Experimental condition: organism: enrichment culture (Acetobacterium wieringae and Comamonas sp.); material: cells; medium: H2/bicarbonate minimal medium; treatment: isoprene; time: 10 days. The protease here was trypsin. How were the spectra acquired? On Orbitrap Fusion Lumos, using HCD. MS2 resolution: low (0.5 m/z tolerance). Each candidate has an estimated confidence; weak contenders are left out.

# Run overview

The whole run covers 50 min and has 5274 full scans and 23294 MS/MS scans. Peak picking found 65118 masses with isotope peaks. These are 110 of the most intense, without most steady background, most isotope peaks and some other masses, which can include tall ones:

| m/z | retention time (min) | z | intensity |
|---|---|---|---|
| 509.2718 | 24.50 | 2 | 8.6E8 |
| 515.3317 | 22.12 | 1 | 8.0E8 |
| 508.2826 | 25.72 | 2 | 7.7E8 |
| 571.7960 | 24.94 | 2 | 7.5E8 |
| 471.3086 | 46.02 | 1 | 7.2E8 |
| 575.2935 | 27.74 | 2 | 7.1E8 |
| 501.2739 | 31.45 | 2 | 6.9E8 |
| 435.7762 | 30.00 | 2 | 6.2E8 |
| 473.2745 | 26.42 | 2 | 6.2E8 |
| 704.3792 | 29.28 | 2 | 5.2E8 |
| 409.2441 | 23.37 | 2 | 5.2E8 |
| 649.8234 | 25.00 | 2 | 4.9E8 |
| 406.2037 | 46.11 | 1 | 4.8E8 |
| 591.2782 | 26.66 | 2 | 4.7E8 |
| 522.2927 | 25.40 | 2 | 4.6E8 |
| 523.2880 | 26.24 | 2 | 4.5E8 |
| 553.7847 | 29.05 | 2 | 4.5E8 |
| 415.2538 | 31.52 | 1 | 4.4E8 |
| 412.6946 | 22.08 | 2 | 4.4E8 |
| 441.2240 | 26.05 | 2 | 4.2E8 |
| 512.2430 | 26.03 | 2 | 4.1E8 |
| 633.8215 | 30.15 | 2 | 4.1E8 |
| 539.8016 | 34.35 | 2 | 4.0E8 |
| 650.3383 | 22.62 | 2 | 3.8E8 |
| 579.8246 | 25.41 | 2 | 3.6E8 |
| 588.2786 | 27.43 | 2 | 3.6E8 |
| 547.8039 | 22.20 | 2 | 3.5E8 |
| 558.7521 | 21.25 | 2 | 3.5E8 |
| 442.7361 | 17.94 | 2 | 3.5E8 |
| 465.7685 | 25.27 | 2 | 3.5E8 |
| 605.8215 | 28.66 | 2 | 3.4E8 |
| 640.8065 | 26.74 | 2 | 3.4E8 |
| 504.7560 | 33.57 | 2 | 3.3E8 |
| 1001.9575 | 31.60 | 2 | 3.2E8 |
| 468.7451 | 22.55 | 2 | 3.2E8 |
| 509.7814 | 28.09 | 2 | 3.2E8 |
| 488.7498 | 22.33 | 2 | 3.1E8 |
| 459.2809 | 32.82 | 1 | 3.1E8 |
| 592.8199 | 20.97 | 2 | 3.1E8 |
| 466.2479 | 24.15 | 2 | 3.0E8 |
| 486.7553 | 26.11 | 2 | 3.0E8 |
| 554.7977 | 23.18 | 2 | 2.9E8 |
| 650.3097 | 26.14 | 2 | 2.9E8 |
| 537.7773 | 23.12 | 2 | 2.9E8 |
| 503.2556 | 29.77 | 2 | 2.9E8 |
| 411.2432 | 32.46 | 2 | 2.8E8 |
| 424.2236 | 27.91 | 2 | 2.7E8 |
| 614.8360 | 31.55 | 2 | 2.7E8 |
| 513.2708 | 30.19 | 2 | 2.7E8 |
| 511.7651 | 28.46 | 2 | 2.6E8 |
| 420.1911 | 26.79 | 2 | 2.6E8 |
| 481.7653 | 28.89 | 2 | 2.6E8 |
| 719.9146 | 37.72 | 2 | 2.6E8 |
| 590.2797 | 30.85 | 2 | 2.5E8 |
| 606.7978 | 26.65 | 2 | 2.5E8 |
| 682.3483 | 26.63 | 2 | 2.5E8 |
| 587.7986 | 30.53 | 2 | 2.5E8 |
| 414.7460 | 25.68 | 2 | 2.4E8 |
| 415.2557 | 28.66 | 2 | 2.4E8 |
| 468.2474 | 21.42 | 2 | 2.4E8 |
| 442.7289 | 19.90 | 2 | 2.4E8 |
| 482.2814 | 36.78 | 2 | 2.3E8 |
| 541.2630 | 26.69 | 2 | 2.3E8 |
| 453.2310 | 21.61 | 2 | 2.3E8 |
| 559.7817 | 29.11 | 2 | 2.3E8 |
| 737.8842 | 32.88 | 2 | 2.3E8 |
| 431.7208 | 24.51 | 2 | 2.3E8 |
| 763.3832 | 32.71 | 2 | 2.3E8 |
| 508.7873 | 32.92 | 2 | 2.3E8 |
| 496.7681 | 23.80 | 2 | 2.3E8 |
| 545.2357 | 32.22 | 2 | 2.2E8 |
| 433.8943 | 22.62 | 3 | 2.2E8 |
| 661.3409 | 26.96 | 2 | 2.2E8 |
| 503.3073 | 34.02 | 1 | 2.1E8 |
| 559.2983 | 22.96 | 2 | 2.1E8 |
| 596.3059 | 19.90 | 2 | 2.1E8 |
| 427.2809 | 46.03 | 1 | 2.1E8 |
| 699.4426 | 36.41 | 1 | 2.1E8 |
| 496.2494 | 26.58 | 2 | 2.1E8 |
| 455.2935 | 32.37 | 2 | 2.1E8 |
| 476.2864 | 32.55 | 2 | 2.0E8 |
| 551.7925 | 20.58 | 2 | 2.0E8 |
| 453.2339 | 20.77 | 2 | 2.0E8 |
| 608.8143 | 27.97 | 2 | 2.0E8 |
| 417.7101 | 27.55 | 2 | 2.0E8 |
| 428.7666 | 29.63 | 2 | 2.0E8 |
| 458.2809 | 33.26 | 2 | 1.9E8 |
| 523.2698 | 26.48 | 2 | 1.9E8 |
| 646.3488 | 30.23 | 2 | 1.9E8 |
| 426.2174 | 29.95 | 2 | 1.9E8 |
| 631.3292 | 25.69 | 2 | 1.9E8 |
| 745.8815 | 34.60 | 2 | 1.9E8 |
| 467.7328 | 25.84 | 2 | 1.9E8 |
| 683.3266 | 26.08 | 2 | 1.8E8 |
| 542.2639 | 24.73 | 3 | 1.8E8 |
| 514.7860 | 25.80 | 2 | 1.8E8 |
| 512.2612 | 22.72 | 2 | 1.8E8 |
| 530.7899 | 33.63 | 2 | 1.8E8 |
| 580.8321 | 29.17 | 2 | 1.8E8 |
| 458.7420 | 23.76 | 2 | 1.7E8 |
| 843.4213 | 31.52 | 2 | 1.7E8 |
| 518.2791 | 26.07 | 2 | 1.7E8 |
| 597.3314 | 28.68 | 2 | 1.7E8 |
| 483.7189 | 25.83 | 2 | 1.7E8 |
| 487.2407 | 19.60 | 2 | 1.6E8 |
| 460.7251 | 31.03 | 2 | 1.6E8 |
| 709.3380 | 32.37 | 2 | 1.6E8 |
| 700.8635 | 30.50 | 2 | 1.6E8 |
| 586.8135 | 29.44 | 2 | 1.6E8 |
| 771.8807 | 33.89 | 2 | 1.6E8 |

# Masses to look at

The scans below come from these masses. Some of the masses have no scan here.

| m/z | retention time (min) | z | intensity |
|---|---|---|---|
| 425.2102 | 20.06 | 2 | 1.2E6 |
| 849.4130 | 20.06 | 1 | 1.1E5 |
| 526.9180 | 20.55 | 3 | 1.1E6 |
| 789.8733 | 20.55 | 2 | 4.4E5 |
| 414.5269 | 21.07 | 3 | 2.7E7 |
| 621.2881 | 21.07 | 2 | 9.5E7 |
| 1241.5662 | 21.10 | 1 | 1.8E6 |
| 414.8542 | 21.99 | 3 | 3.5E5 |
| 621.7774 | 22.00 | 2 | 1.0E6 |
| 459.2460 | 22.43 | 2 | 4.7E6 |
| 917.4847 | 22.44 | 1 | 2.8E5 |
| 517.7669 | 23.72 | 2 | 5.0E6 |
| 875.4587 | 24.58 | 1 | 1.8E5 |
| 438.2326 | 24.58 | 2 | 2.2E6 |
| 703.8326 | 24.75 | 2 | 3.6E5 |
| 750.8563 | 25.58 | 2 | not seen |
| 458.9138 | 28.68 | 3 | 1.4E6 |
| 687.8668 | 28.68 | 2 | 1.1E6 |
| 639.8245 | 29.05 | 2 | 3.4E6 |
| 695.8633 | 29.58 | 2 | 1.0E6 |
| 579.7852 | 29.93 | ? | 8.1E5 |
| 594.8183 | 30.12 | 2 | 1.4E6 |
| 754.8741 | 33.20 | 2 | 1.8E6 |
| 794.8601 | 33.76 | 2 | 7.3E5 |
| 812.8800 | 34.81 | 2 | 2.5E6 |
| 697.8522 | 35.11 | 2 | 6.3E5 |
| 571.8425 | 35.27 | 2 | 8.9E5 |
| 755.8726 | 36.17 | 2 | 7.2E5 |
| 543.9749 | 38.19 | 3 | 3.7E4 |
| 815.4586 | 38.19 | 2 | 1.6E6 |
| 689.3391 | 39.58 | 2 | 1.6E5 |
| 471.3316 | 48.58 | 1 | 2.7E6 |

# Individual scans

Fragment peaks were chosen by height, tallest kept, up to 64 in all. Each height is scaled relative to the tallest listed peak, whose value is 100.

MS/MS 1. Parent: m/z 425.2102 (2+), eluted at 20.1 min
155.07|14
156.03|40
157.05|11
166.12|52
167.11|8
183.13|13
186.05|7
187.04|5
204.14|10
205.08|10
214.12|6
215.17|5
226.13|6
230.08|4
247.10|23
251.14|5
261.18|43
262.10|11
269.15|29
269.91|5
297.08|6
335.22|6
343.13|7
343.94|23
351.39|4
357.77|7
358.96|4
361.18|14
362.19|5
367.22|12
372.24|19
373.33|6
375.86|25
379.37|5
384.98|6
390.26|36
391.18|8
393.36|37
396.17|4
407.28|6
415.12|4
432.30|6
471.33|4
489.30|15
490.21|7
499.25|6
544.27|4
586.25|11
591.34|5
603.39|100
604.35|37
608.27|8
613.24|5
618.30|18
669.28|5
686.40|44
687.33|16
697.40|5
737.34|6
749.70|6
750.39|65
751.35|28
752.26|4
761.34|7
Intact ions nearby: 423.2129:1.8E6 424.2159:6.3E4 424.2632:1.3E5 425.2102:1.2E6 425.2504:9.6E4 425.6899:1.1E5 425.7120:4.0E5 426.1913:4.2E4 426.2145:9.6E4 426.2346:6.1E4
Fragment ions: y2 (204.14), y3 (261.18), y4 (390.26), y5 (489.30), y6 (603.39), y7 (750.39), y7^2 (375.86), b2 (247.10), b3 (361.18), y4-18 (372.24), y5-18 (471.33), b3-18 (343.13), a4 (432.30), a6 (618.30), y4-18 13C (373.33), y4 13C (391.18), y6 13C (604.35), y7 13C (751.35)
Likeliest peptide: VM[Oxidation]NVEGGK (prob. 0.99)

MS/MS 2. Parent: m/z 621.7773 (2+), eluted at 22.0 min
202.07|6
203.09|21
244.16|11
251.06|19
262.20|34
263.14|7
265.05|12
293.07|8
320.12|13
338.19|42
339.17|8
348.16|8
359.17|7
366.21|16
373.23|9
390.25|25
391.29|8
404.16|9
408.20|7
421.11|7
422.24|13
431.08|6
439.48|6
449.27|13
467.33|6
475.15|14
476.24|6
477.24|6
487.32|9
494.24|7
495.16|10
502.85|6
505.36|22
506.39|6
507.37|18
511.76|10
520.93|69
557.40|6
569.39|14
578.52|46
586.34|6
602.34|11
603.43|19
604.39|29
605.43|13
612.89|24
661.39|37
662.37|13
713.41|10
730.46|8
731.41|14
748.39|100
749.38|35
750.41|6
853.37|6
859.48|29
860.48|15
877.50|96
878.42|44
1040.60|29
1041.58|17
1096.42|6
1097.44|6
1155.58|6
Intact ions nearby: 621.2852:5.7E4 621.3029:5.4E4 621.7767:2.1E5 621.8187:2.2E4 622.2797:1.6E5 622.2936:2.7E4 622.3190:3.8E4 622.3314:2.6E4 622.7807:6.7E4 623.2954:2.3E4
Fragment ions: y2 (262.20), y3 (390.25), y4 (505.36), y5 (604.39), y6 (661.39), y7 (748.39), y8 (877.50), y8^2 (439.48), y9 (1040.60), y9^2 (520.93), y10 (1155.58), y10^2 (578.52), b2 (203.09), b3 (366.21), b4 (495.16), b8 (853.37), b10 (1096.42), y2-18 (244.16), y3-17 (373.23), y4-18 (487.32), y5-18 (586.34), y7-18 (730.46), y7-17 (731.41), y8-18 (859.48), b3-18 (348.16), b4-18 (477.24), a3 (338.19), a4 (467.33), prec-18^2 (612.89), y3 13C (391.29), y4 13C (506.39), y5 13C (605.43), y6 13C (662.37), y7 13C (749.38), y8 13C (878.42), y9 13C (1041.58)
Likeliest peptide: SN[Deamidated]YESGVDKDK (prob. 0.98)

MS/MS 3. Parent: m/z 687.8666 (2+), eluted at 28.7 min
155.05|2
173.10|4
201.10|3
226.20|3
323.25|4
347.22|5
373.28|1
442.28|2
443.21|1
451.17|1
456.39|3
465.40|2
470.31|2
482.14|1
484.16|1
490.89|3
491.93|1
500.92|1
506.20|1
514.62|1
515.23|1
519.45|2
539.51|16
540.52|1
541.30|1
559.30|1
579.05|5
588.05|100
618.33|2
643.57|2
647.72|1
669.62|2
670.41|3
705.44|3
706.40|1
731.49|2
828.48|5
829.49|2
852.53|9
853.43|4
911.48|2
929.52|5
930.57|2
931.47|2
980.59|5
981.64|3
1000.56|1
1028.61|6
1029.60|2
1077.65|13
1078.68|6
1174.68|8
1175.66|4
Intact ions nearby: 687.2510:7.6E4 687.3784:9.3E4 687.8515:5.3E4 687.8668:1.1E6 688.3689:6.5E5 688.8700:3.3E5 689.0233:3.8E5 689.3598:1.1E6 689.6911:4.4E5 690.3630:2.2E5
Fragment ions: y3 (347.22), y7 (705.44), y8 (852.53), y9 (980.59), y9^2 (490.89), y10 (1077.65), y10^2 (539.51), y11 (1174.68), y11^2 (588.05), b2 (201.10), b6 (670.41), b10 (1028.61), y11-18^2 (579.05), y12-18^2 (643.57), a2 (173.10), a8 (828.48), y7 13C (706.40), y8 13C (853.43), y9 13C (981.64), b10 13C (1029.60), y10 13C (1078.68), y11 13C (1175.66)
Likeliest peptide: AEPPKFSVGDTVK (prob. 0.99)

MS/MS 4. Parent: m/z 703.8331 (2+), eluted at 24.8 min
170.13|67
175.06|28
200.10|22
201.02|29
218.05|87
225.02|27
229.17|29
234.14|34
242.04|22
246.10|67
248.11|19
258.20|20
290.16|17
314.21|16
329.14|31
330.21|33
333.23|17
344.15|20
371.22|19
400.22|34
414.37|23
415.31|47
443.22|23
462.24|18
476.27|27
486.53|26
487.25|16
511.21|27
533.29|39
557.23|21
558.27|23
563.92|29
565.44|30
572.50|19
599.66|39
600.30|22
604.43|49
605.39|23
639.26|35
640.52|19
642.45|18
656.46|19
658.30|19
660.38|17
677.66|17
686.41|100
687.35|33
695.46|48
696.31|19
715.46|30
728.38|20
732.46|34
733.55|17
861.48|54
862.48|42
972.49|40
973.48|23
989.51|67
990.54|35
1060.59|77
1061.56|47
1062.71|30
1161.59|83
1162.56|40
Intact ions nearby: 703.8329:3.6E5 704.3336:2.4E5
Fragment ions: y2 (234.14), y3 (333.23), y4 (462.24), y5 (533.29), y6 (604.43), y7 (732.46), y9 (989.51), y10 (1060.59), y11 (1161.59), b2 (246.10), y11-18^2 (572.50), b2-17 (229.17), b3-18 (329.14), b3-17 (330.21), b4-18 (400.22), b6-17 (658.30), a2 (218.05), y6 13C (605.39), y7 13C (733.55), y9 13C (990.54), y10 13C (1061.56), y11 13C (1162.56)
Likeliest peptide: NMTAEQQAAEVSK (prob. 0.45) / NMTAQEQAAEVSK (prob. 0.45)
More than one sequence is compatible with the scan.

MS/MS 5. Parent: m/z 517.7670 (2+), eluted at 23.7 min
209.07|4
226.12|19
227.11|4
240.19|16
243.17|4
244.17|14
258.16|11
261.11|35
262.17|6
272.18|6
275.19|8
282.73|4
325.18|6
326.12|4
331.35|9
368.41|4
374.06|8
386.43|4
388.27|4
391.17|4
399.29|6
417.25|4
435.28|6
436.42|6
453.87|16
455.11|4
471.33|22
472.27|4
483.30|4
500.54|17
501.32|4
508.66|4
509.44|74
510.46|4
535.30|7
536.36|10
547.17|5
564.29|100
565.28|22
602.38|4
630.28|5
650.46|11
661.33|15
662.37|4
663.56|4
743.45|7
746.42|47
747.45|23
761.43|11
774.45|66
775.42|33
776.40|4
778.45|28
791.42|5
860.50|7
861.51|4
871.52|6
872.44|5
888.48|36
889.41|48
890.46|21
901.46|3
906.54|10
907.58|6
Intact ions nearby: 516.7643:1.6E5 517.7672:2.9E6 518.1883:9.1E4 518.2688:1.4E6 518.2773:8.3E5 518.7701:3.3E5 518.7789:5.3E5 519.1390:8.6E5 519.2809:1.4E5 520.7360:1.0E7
Fragment ions: y2 (261.11), y4 (471.33), b2 (272.18), b3 (435.28), b4 (564.29), b5 (661.33), b5^2 (331.35), b6 (774.45), b7 (888.48), y2-18 (243.17), b3-18 (417.25), b4-17 (547.17), b7-17 (871.52), a2 or y2-17 (244.17), y6-17 or a6 (746.42), y4 13C (472.27), b4 13C (565.28), b5 13C (662.37), b6 13C (775.42)
Likeliest peptide: RDYEPLNK (prob. 0.85)

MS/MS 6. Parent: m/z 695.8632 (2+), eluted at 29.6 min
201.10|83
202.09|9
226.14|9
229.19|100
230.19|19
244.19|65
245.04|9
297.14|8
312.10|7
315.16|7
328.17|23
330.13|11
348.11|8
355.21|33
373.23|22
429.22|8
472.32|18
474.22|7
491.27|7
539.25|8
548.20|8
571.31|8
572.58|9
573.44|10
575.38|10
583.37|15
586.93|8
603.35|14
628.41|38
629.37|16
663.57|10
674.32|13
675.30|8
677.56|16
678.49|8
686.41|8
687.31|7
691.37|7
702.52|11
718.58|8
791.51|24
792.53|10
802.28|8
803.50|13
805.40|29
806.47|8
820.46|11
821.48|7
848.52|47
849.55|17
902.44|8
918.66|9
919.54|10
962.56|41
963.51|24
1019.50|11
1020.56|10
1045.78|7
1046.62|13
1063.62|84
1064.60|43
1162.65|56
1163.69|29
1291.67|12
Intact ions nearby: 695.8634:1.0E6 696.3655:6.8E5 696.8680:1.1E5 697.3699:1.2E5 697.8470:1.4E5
Fragment ions: y2 (244.19), y3 (373.23), y4 (472.32), y5 (571.31), y6 (628.41), y7 (791.51), y8 (848.52), y9 (962.56), y10 (1063.62), y11 (1162.65), y12 (1291.67), b2 (229.19), b3 (328.17), b4 (429.22), b8 (820.46), b9 (919.54), y2-18 (226.14), y3-18 (355.21), y10-17 (1046.62), b6-17 (583.37), b8-17 (803.50), b9-17 (902.44), a2 (201.10), y6 13C (629.37), y7 13C (792.53), b8 13C (821.48), y8 13C (849.55), y9 13C (963.51), y10 13C (1064.60), y11 13C (1163.69)
Likeliest peptide: VEVTNGYGVVEPK (prob. 0.99)

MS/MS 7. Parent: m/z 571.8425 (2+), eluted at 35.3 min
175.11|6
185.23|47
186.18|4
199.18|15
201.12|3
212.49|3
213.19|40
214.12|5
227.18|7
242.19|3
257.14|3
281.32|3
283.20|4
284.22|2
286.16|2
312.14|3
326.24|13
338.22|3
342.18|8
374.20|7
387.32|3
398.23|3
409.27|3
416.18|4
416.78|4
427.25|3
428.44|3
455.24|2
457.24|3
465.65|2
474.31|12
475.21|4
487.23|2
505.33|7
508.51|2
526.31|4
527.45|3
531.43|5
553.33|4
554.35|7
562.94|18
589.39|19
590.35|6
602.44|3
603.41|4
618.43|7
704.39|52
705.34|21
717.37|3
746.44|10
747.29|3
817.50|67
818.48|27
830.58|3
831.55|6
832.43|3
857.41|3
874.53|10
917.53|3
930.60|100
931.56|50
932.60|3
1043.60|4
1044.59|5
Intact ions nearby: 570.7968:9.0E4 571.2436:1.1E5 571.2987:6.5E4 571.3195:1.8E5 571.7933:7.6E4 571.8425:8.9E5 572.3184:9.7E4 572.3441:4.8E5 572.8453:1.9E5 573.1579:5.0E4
Fragment ions: y1 (175.11), y3 (387.32), y4 (474.31), y5 (589.39), y6 (704.39), y7 (817.50), y7^2 (409.27), y8 (930.60), y9 (1043.60), b2 (213.19), b3 (326.24), b5 (554.35), y2-17 (257.14), a2 (185.23), prec-18^2 (562.94), y4 13C (475.21), y5 13C (590.35), y6 13C (705.34), y7 13C (818.48), y8 13C (931.56)
Likeliest peptide: VIIIDDSIVR (prob. 0.99)

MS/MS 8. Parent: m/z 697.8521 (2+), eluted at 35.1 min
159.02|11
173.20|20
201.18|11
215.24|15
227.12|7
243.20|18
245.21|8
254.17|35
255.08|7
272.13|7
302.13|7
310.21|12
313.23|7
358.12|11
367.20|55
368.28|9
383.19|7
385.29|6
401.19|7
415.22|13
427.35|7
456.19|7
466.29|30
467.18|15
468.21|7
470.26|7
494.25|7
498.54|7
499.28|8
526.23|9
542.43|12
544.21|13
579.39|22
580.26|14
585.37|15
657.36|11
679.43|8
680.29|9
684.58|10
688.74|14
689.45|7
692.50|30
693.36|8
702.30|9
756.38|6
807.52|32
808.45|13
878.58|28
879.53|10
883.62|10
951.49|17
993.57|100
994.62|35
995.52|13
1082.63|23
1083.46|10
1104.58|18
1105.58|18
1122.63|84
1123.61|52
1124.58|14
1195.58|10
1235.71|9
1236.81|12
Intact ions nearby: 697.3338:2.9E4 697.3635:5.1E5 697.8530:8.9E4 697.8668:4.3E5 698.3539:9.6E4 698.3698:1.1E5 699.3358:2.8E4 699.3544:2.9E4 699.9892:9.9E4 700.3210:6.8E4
Fragment ions: y2 (310.21), y4 (494.25), y8 (951.49), y9 (1082.63), y10 (1195.58), b3 (313.23), b4-17 (427.35), b6-17 (657.36), prec-18^2 (688.74), y9 13C (1083.46)
Likeliest peptide: QAIMDDNLLAYK (prob. 0.90)

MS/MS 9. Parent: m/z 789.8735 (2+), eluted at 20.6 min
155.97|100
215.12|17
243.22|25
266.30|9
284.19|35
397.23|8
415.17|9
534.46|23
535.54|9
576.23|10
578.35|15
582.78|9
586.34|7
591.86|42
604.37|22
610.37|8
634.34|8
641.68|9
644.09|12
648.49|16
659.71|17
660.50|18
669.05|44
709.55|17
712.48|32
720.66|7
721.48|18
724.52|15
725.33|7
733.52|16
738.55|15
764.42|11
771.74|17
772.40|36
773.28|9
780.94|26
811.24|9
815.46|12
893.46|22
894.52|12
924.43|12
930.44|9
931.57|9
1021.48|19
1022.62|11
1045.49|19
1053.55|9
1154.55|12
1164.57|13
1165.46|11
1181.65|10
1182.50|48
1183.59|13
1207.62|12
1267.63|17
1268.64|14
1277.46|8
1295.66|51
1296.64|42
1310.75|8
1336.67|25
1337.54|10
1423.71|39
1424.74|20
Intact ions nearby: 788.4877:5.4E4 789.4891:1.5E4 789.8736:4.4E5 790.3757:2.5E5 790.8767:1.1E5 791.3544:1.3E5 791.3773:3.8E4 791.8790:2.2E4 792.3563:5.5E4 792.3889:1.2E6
Fragment ions: y1 (155.97), y2 (284.19), y3 (397.23), y4 (534.46), y6 (764.42), y7 (893.46), y8 (1021.48), y10 (1207.62), y10^2 (604.37), y11 (1336.67), y11^2 (669.05), y12^2 (733.52), b2 (243.22), b7 (815.46), b8 (930.44), b9 (1045.49), b10 (1182.50), b10^2 (591.86), b11 (1295.66), b11^2 (648.49), b12 (1423.71), b12^2 (712.48), y2-18 (266.30), b10-18 (1164.57), a2 (215.12), a10 (1154.55), a11 (1267.63), prec-18^2 (780.94), y4 13C (535.54), y7 13C (894.52), y8 13C (1022.62), b10-18 13C (1165.46), b10 13C (1183.59), b11 13C (1296.64), y11 13C (1337.54), b12 13C (1424.74)
Likeliest peptide: IEEGEKEDDHIKH (prob. 0.99)

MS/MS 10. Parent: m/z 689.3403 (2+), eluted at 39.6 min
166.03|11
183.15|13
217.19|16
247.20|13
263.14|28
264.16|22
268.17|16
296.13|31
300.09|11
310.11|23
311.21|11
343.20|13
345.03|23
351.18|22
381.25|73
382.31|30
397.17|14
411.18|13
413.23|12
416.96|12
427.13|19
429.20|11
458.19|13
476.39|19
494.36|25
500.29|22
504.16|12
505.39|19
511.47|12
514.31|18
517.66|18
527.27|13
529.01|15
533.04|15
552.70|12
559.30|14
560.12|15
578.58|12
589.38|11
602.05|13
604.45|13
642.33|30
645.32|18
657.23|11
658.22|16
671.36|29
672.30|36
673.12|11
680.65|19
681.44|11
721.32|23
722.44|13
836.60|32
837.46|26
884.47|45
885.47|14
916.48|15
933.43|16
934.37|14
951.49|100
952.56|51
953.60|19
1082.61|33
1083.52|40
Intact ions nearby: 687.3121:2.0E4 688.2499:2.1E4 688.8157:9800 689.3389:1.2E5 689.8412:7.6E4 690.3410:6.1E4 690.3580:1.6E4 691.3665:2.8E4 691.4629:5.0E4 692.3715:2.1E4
Against scan 8, the neutral mass is about 17.02 Da lighter. Shared peaks include that scan's y2, y4, y8 and y9. Moved by the same mass: that scan's b3 to 296.13.
Fragment ions: y2 (310.11), y3 (381.25), y4 (494.36), y6 (721.32), y7 (836.60), y8 (951.49), y9 (1082.61), b2 (183.15), b3 (296.13), b4 (427.13), b6 (657.23), b8 (884.47), b2-17 (166.03), a3 (268.17), a5 (514.31), y4-18 or y8^2 (476.39), y5-18 or y10-18^2 (589.38), prec-18^2 (680.65), y6 13C (722.44), b8 13C (885.47), y8 13C (952.56)
Likeliest peptide: [Gln->pyro-Glu]-QAIMDDNLLAYK (prob. 0.99)

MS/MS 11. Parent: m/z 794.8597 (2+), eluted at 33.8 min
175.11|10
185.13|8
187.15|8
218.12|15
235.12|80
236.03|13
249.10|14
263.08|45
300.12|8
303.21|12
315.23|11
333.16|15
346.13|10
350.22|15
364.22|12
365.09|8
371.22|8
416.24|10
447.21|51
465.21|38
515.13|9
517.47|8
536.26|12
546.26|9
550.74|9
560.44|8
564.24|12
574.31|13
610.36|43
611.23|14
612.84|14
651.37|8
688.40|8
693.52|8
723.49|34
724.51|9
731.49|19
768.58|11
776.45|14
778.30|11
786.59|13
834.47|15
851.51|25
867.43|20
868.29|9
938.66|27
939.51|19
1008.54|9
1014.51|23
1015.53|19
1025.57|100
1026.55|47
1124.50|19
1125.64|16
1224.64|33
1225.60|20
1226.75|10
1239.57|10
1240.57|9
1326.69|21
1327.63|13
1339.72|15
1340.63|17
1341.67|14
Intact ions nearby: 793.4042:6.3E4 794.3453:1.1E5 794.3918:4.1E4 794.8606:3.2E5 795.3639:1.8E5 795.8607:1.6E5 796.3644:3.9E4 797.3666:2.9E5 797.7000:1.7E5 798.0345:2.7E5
Fragment ions: y2 (218.12), y3 (333.16), y4 (447.21), y5 (610.36), y6 (723.49), y7 (851.51), y8 (938.66), y9 (1025.57), y12 (1326.69), b2 (263.08), b3 (350.22), b4 (465.21), b5 (564.24), b6 (651.37), y3-18 (315.23), y7-17 (834.47), y9-17 (1008.54), b5-18 (546.26), a2 (235.12), a5 (536.26), y10 or b10-18 (1124.50), y11 or b11-17 (1239.57), y5 13C (611.23), y6 13C (724.51), y8 13C (939.51), y9 13C (1026.55), y12 13C (1327.63)
Likeliest peptide: DFSDVSSQLYNDAK (prob. 0.99)

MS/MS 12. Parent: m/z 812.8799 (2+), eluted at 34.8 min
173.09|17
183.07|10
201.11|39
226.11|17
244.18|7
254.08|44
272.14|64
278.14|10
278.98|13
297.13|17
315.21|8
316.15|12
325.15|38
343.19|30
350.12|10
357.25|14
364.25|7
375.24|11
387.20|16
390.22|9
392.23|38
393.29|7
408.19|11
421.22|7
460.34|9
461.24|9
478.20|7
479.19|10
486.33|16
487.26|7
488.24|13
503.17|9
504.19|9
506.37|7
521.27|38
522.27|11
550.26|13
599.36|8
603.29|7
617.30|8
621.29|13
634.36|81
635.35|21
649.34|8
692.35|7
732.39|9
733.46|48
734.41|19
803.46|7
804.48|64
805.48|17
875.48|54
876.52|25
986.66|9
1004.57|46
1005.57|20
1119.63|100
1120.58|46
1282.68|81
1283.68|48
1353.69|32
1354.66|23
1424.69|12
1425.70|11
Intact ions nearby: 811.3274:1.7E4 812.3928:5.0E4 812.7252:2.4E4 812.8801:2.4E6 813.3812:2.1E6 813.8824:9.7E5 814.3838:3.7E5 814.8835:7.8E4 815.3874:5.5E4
Fragment ions: y2 (278.14), y3 (392.23), y4 (521.27), y5 (634.36), y6 (733.46), y7 (804.48), y8 (875.48), y9 (1004.57), y10 (1119.63), y11 (1282.68), y12 (1353.69), y13 (1424.69), b2 (201.11), b3 (272.14), b4 (343.19), b5 (506.37), b6 (621.29), y3-17 (375.24), y5-17 (617.30), b2-18 (183.07), b3-18 (254.08), b4-18 (325.15), b5-18 (488.24), b6-18 (603.29), b7-18 (732.39), b8-18 (803.46), a2 (173.09), a3 (244.18), a4 (315.21), a5 (478.20), y4-18 or y9^2 (503.17), y3 13C (393.29), y4 13C (522.27), y5 13C (635.35), y6 13C (734.41), y7 13C (805.48), y8 13C (876.52), y9 13C (1005.57), y10 13C (1120.58), y11 13C (1283.68), y12 13C (1354.66), y13 13C (1425.70)
Likeliest peptide: EAAAYDEAAVLENMK (prob. 0.99)

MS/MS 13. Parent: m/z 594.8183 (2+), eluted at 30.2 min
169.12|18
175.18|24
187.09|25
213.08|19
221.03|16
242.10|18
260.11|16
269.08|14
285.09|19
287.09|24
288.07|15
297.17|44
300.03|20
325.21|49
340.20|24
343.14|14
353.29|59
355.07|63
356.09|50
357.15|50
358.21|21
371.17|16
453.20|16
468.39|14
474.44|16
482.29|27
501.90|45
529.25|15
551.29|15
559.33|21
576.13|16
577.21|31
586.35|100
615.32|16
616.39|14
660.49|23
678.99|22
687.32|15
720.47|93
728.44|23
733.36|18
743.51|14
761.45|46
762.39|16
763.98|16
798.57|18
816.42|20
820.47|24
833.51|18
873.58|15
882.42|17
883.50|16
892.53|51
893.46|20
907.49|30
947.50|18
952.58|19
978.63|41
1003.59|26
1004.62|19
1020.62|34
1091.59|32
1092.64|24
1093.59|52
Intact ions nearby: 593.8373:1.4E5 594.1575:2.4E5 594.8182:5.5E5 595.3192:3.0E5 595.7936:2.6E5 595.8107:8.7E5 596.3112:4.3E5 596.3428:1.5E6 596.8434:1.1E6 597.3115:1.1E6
Fragment ions: y2 (260.11), y4 (474.44), y6 (660.49), y7 (761.45), y8 (892.53), y9 (1020.62), y10 (1091.59), b2 (169.12), b3 (297.17), b5 (529.25), b8 (816.42), y7-18 (743.51), y9-17 (1003.59), a7 (687.32), y7 13C (762.39), y8 13C (893.46), y9-17 13C (1004.62), y10 13C (1092.64)
Likeliest peptide: PAQMTGETLIK (prob. 0.99)

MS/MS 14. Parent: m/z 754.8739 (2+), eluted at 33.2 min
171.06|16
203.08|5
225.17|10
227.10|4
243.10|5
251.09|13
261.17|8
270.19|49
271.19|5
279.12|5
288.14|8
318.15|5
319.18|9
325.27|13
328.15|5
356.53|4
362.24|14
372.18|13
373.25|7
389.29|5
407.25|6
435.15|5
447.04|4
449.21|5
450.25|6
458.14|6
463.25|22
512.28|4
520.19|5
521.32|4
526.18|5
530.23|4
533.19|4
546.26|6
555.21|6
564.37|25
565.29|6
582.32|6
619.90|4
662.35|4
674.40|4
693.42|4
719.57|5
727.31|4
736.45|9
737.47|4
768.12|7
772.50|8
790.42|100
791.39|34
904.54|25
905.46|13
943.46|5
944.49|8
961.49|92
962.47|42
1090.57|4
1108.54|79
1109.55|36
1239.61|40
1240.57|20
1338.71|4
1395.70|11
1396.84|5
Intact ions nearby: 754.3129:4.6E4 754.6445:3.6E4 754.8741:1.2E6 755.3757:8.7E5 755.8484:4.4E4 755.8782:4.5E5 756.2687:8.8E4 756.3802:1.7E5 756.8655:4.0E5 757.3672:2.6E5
Fragment ions: y3 (261.17), y4 (362.24), y5 (463.25), y6 (564.37), y7 (693.42), y8 (790.42), y9 (904.54), y10 (961.49), y11 (1108.54), y12 (1239.61), y13 (1338.71), y14 (1395.70), b2 (171.06), b3 (270.19), y3-18 (243.10), y8-18 (772.50), y10-18 (943.46), y10-17 (944.49), y11-18 (1090.57), b5-18 (530.23), y6 13C (565.29), y8 13C (791.39), y9 13C (905.46), y10 13C (962.47), y11 13C (1109.55), y12 13C (1240.57), y14 13C (1396.84)
Likeliest peptide: IGVMFGNPETTTGGK (prob. 0.99)

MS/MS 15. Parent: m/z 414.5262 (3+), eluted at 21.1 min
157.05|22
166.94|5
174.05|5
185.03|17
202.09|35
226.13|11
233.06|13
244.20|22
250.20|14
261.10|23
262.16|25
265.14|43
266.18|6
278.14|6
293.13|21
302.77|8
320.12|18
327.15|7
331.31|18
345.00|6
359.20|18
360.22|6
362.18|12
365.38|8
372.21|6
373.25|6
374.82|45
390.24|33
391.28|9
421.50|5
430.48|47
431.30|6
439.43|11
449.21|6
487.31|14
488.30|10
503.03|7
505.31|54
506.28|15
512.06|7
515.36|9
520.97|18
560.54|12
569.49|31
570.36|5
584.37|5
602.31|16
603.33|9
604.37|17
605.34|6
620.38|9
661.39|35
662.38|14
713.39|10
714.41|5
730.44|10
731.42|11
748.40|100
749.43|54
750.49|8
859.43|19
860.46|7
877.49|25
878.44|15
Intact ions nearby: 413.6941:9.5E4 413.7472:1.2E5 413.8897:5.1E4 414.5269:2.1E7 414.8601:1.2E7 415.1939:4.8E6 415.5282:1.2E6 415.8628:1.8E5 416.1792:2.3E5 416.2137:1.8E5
Relative to scan 2, the neutral mass is about 0.98 Da lighter. Shared peaks include that scan's y3, y4, y5, y6, y7, y8, y8^2 and y9^2.
Fragment ions: y2 (262.16), y3 (390.24), y4 (505.31), y5 (604.37), y5^2 (302.77), y6 (661.39), y6^2 (331.31), y7 (748.40), y7^2 (374.82), y8 (877.49), y8^2 (439.43), y9^2 (520.97), b2 (202.09), b6^2 (320.12), y3-18 (372.21), y4-18 (487.31), y7-18 (730.44), y7-17 (731.42), y8-18 (859.43), a2 (174.05), y3 13C (391.28), y4 13C (506.28), y5 13C (605.34), y6 13C (662.38), y7 13C (749.43), y8 13C (878.44)
Likeliest peptide: SNYESGVDKDK (prob. 0.99)

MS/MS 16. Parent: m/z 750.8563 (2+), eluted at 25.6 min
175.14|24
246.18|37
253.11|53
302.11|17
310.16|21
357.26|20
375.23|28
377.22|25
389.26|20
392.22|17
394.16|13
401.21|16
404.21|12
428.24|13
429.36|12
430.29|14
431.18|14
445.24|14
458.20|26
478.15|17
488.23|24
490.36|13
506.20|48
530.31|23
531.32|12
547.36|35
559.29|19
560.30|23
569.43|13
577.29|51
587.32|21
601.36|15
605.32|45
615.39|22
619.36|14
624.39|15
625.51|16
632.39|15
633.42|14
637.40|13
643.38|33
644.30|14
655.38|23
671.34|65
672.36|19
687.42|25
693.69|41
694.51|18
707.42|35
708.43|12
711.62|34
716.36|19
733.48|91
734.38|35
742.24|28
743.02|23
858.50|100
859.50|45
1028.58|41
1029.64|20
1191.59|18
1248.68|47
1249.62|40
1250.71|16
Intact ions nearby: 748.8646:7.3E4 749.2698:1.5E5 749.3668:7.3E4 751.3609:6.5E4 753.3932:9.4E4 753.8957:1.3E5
Fragment ions: y1 (175.14), y3 (389.26), y5 (632.39), y7 (858.50), y9 (1028.58), y10 (1191.59), y11 (1248.68), y12^2 (693.69), b2 (253.11), b3 (310.16), b5 (530.31), b6 (643.38), y5-17 (615.39), a4 (445.24), b6 13C (644.30), y7 13C (859.50), y9 13C (1029.64), y11 13C (1249.62)
Likeliest peptide: DHGYGIPEKDVDR (prob. 0.99)

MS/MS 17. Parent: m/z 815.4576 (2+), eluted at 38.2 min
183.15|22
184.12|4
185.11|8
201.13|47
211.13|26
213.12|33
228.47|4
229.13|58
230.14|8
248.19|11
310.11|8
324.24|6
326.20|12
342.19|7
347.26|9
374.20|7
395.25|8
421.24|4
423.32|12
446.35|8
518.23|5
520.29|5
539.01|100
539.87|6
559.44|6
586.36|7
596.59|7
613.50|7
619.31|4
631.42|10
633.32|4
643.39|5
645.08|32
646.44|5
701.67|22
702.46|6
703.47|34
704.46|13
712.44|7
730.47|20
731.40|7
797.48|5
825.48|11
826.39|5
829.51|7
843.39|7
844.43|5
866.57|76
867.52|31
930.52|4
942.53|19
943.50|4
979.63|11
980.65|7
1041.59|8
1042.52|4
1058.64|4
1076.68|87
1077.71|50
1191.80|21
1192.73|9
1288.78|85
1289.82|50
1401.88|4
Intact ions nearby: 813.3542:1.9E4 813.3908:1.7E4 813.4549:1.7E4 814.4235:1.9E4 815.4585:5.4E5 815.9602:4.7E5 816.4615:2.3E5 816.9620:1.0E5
Fragment ions: y2 (248.19), y3 (347.26), y4 (446.35), y5 (559.44), y6 (646.44), y7 (703.47), y8 (866.57), y9 (979.63), y10 (1076.68), y10^2 (539.01), y11 (1191.80), y11^2 (596.59), y12 (1288.78), y12^2 (645.08), y13 (1401.88), y13^2 (701.67), b2 (229.13), b3 (342.19), y10-18 (1058.64), b2-18 (211.13), b3-18 (324.24), b4-18 (421.24), b6-18 (633.32), a2 (201.13), y7 13C (704.46), y8 13C (867.52), y9 13C (980.65), y10 13C (1077.71), y11 13C (1192.73), y12 13C (1289.82)
Likeliest peptide: EVLPDPIYGSIVVTK (prob. 0.99)

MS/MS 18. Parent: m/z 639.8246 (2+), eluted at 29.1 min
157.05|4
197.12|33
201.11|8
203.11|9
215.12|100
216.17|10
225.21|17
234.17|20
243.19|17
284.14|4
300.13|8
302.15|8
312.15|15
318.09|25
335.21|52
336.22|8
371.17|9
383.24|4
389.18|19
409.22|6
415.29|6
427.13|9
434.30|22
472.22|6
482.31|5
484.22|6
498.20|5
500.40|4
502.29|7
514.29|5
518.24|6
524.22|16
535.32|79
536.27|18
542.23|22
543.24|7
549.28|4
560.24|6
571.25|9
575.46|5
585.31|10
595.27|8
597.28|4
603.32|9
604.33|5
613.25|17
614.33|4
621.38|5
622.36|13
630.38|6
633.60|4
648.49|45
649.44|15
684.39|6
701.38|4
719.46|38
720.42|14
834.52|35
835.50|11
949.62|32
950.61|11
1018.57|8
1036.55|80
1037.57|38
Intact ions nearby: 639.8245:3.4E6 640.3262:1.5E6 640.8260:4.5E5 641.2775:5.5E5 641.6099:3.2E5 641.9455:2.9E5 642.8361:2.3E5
Fragment ions: y2 (234.17), y3 (335.21), y4 (434.30), y5 (535.32), y6 (648.49), y7 (719.46), y8 (834.52), y9 (949.62), y10 (1036.55), y11^2 (575.46), b2 (243.19), b5 (560.24), y5-17 (518.24), y6-18 (630.38), y7-18 (701.38), y10-18 (1018.57), b2-18 (225.21), b3-18 (312.15), b4-18 (427.13), b5-18 (542.23), b6-18 (613.25), a2 (215.12), a3 (302.15), a6 (603.32), y5 13C (536.27), b6-18 13C (614.33), y6 13C (649.44), y7 13C (720.42), y8 13C (835.50), y9 13C (950.61), y10 13C (1037.57)
Likeliest peptide: ELSDDAITVTSK (prob. 0.99)

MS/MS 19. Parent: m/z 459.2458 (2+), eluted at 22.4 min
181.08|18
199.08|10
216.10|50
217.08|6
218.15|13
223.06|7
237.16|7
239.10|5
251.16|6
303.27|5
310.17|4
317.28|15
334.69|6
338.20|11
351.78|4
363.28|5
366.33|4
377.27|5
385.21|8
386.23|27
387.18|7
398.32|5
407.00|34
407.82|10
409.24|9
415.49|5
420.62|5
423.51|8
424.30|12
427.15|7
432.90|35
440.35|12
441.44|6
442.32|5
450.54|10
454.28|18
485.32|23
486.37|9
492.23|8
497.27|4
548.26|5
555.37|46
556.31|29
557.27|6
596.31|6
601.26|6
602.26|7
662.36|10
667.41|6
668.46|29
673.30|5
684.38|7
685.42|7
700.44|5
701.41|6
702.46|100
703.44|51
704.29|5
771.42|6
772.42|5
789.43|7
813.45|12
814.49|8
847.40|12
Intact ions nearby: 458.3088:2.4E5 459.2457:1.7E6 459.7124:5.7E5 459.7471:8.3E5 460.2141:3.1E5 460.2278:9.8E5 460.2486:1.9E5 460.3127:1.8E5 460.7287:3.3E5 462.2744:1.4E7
Fragment ions: y2 (218.15), y3 (317.28), y4 (454.28), y5 (555.37), y6 (702.46), b2 (216.10), b3 (363.28), b5 (601.26), b6 (700.44), b7 (771.42), b7^2 (386.23), y6-18 (684.38), y6-17 (685.42), y7-17 (813.45), y7-18^2 (407.00), b2-17 (199.08), prec-18^2 (450.54), y6 13C (703.44), y7-17 13C (814.49)
Likeliest peptide: SQFTHVAK (prob. 0.99)

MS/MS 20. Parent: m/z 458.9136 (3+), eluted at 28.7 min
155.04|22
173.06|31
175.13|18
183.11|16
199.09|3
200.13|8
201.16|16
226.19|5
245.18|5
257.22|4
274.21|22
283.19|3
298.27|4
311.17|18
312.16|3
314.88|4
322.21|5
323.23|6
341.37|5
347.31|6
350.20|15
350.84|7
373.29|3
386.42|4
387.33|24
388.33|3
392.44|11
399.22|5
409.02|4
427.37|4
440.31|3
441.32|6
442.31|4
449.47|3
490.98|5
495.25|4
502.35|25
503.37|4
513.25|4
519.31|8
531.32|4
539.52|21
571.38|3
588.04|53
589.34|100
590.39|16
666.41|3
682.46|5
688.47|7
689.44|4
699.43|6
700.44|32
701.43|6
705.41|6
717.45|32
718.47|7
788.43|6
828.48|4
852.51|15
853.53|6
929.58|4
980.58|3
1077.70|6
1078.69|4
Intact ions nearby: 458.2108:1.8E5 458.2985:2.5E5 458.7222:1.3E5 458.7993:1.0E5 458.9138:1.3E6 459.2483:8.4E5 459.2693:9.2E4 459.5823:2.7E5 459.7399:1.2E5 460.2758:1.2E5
The same neutral mass as scan 3, at another charge and at about the same time. The peaks in common include scan 3's y3, y7, y8, y9, y9^2, y10, y10^2 and y11^2.
Fragment ions: y3 (347.31), y5 (519.31), y7 (705.41), y8 (852.51), y9 (980.58), y9^2 (490.98), y10 (1077.70), y10^2 (539.52), y11^2 (588.04), y11^3 (392.44), b2 (201.16), b3 (298.27), y5-17 (502.35), b2-18 (183.11), a2 (173.06), y5-17 13C (503.37), y8 13C (853.53), y10 13C (1078.69)
Likeliest peptide: AEPPKFSVGDTVK (prob. 0.99)

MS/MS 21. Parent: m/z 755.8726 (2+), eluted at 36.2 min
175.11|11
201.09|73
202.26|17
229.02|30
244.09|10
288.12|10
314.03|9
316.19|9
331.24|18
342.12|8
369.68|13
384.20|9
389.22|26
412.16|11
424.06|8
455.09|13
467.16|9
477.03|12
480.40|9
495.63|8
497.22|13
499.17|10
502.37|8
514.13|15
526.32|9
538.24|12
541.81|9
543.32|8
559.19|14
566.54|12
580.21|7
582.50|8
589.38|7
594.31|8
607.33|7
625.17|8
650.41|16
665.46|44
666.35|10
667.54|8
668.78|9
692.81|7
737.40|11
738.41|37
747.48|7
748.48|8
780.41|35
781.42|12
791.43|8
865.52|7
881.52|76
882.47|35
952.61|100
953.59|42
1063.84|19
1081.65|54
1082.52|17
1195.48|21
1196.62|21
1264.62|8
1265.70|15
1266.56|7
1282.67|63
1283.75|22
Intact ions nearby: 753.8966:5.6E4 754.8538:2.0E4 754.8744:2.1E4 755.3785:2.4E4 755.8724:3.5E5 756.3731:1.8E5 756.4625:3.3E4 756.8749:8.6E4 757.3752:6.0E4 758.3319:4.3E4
Fragment ions: y1 (175.11), y3 (389.22), y4 (502.37), y5 (665.46), y6 (780.41), y7 (881.52), y8 (952.61), y8^2 (477.03), y9 (1081.65), y10 (1195.48), y11 (1282.67), b2 (229.02), b3 (316.19), b5 (559.19), y10-18^2 (589.38), y11-18 (1264.62), y11-17 (1265.70), b4-18 (412.16), a2 (201.09), y2 or a3 (288.12), y5 13C (666.35), y6 13C (781.42), y7 13C (882.47), y8 13C (953.59), y9 13C (1082.52), y11-17 13C (1266.56), y11 13C (1283.75)
Likeliest peptide: DLSNEATDYLTIR (prob. 0.99)

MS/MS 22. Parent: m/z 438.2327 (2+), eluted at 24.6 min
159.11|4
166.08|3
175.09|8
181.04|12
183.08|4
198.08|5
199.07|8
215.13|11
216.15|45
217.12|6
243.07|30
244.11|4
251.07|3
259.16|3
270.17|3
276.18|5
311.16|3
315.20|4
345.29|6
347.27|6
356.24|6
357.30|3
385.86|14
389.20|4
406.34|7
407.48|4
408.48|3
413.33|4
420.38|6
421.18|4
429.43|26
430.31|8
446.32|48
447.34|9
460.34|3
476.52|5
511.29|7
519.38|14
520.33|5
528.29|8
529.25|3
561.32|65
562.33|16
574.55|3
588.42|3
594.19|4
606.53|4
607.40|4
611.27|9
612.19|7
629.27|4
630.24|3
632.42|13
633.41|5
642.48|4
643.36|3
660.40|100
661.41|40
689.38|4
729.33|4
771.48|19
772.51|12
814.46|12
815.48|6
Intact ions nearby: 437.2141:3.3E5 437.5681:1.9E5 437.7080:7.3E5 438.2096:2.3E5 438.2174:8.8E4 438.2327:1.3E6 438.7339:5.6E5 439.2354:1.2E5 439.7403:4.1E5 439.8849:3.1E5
Fragment ions: y1 (175.09), y2 (276.18), y3 (389.20), y4 (446.32), y5 (561.32), y6 (660.40), b2 (216.15), b3 (315.20), y2-17 (259.16), y6-18 (642.48), y7-17 (771.48), y7-18^2 (385.86), b2-18 (198.08), b2-17 (199.07), prec-18^2 (429.43), y4 13C (447.34), y5 13C (562.33), y6 13C (661.41), y7-17 13C (772.51)
Likeliest peptide: SQVDGLTR (prob. 0.99)

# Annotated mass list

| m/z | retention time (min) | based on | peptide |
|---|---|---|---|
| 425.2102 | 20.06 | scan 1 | VM[Oxidation]NVEGGK |
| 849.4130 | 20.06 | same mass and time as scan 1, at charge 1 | VM[Oxidation]NVEGGK |
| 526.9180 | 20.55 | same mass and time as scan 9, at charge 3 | IEEGEKEDDHIKH |
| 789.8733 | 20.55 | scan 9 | IEEGEKEDDHIKH |
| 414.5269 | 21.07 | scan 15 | SNYESGVDKDK |
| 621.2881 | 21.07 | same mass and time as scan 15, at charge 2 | SNYESGVDKDK |
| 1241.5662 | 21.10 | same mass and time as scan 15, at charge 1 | SNYESGVDKDK |
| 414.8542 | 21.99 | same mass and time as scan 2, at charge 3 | SN[Deamidated]YESGVDKDK |
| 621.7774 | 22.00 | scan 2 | SN[Deamidated]YESGVDKDK |
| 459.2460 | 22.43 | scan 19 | SQFTHVAK |
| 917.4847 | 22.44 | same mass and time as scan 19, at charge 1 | SQFTHVAK |
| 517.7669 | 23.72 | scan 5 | RDYEPLNK |
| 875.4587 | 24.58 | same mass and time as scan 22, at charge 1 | SQVDGLTR |
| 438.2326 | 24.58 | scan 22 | SQVDGLTR |
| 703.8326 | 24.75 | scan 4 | NMTAEQQAAEVSK (only a guess) |
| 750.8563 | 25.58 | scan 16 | DHGYGIPEKDVDR |
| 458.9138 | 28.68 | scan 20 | AEPPKFSVGDTVK |
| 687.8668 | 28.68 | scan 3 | AEPPKFSVGDTVK |
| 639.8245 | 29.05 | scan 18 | ELSDDAITVTSK |
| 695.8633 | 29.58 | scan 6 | VEVTNGYGVVEPK |
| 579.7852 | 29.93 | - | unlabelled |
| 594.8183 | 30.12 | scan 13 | PAQMTGETLIK |
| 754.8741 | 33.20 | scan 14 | IGVMFGNPETTTGGK |
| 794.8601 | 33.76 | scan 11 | DFSDVSSQLYNDAK |
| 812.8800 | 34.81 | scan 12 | EAAAYDEAAVLENMK |
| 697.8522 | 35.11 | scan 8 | QAIMDDNLLAYK |
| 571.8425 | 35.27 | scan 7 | VIIIDDSIVR |
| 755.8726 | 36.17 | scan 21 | DLSNEATDYLTIR |
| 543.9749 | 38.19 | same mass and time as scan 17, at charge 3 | EVLPDPIYGSIVVTK |
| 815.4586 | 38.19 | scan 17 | EVLPDPIYGSIVVTK |
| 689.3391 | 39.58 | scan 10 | [Gln->pyro-Glu]-QAIMDDNLLAYK |
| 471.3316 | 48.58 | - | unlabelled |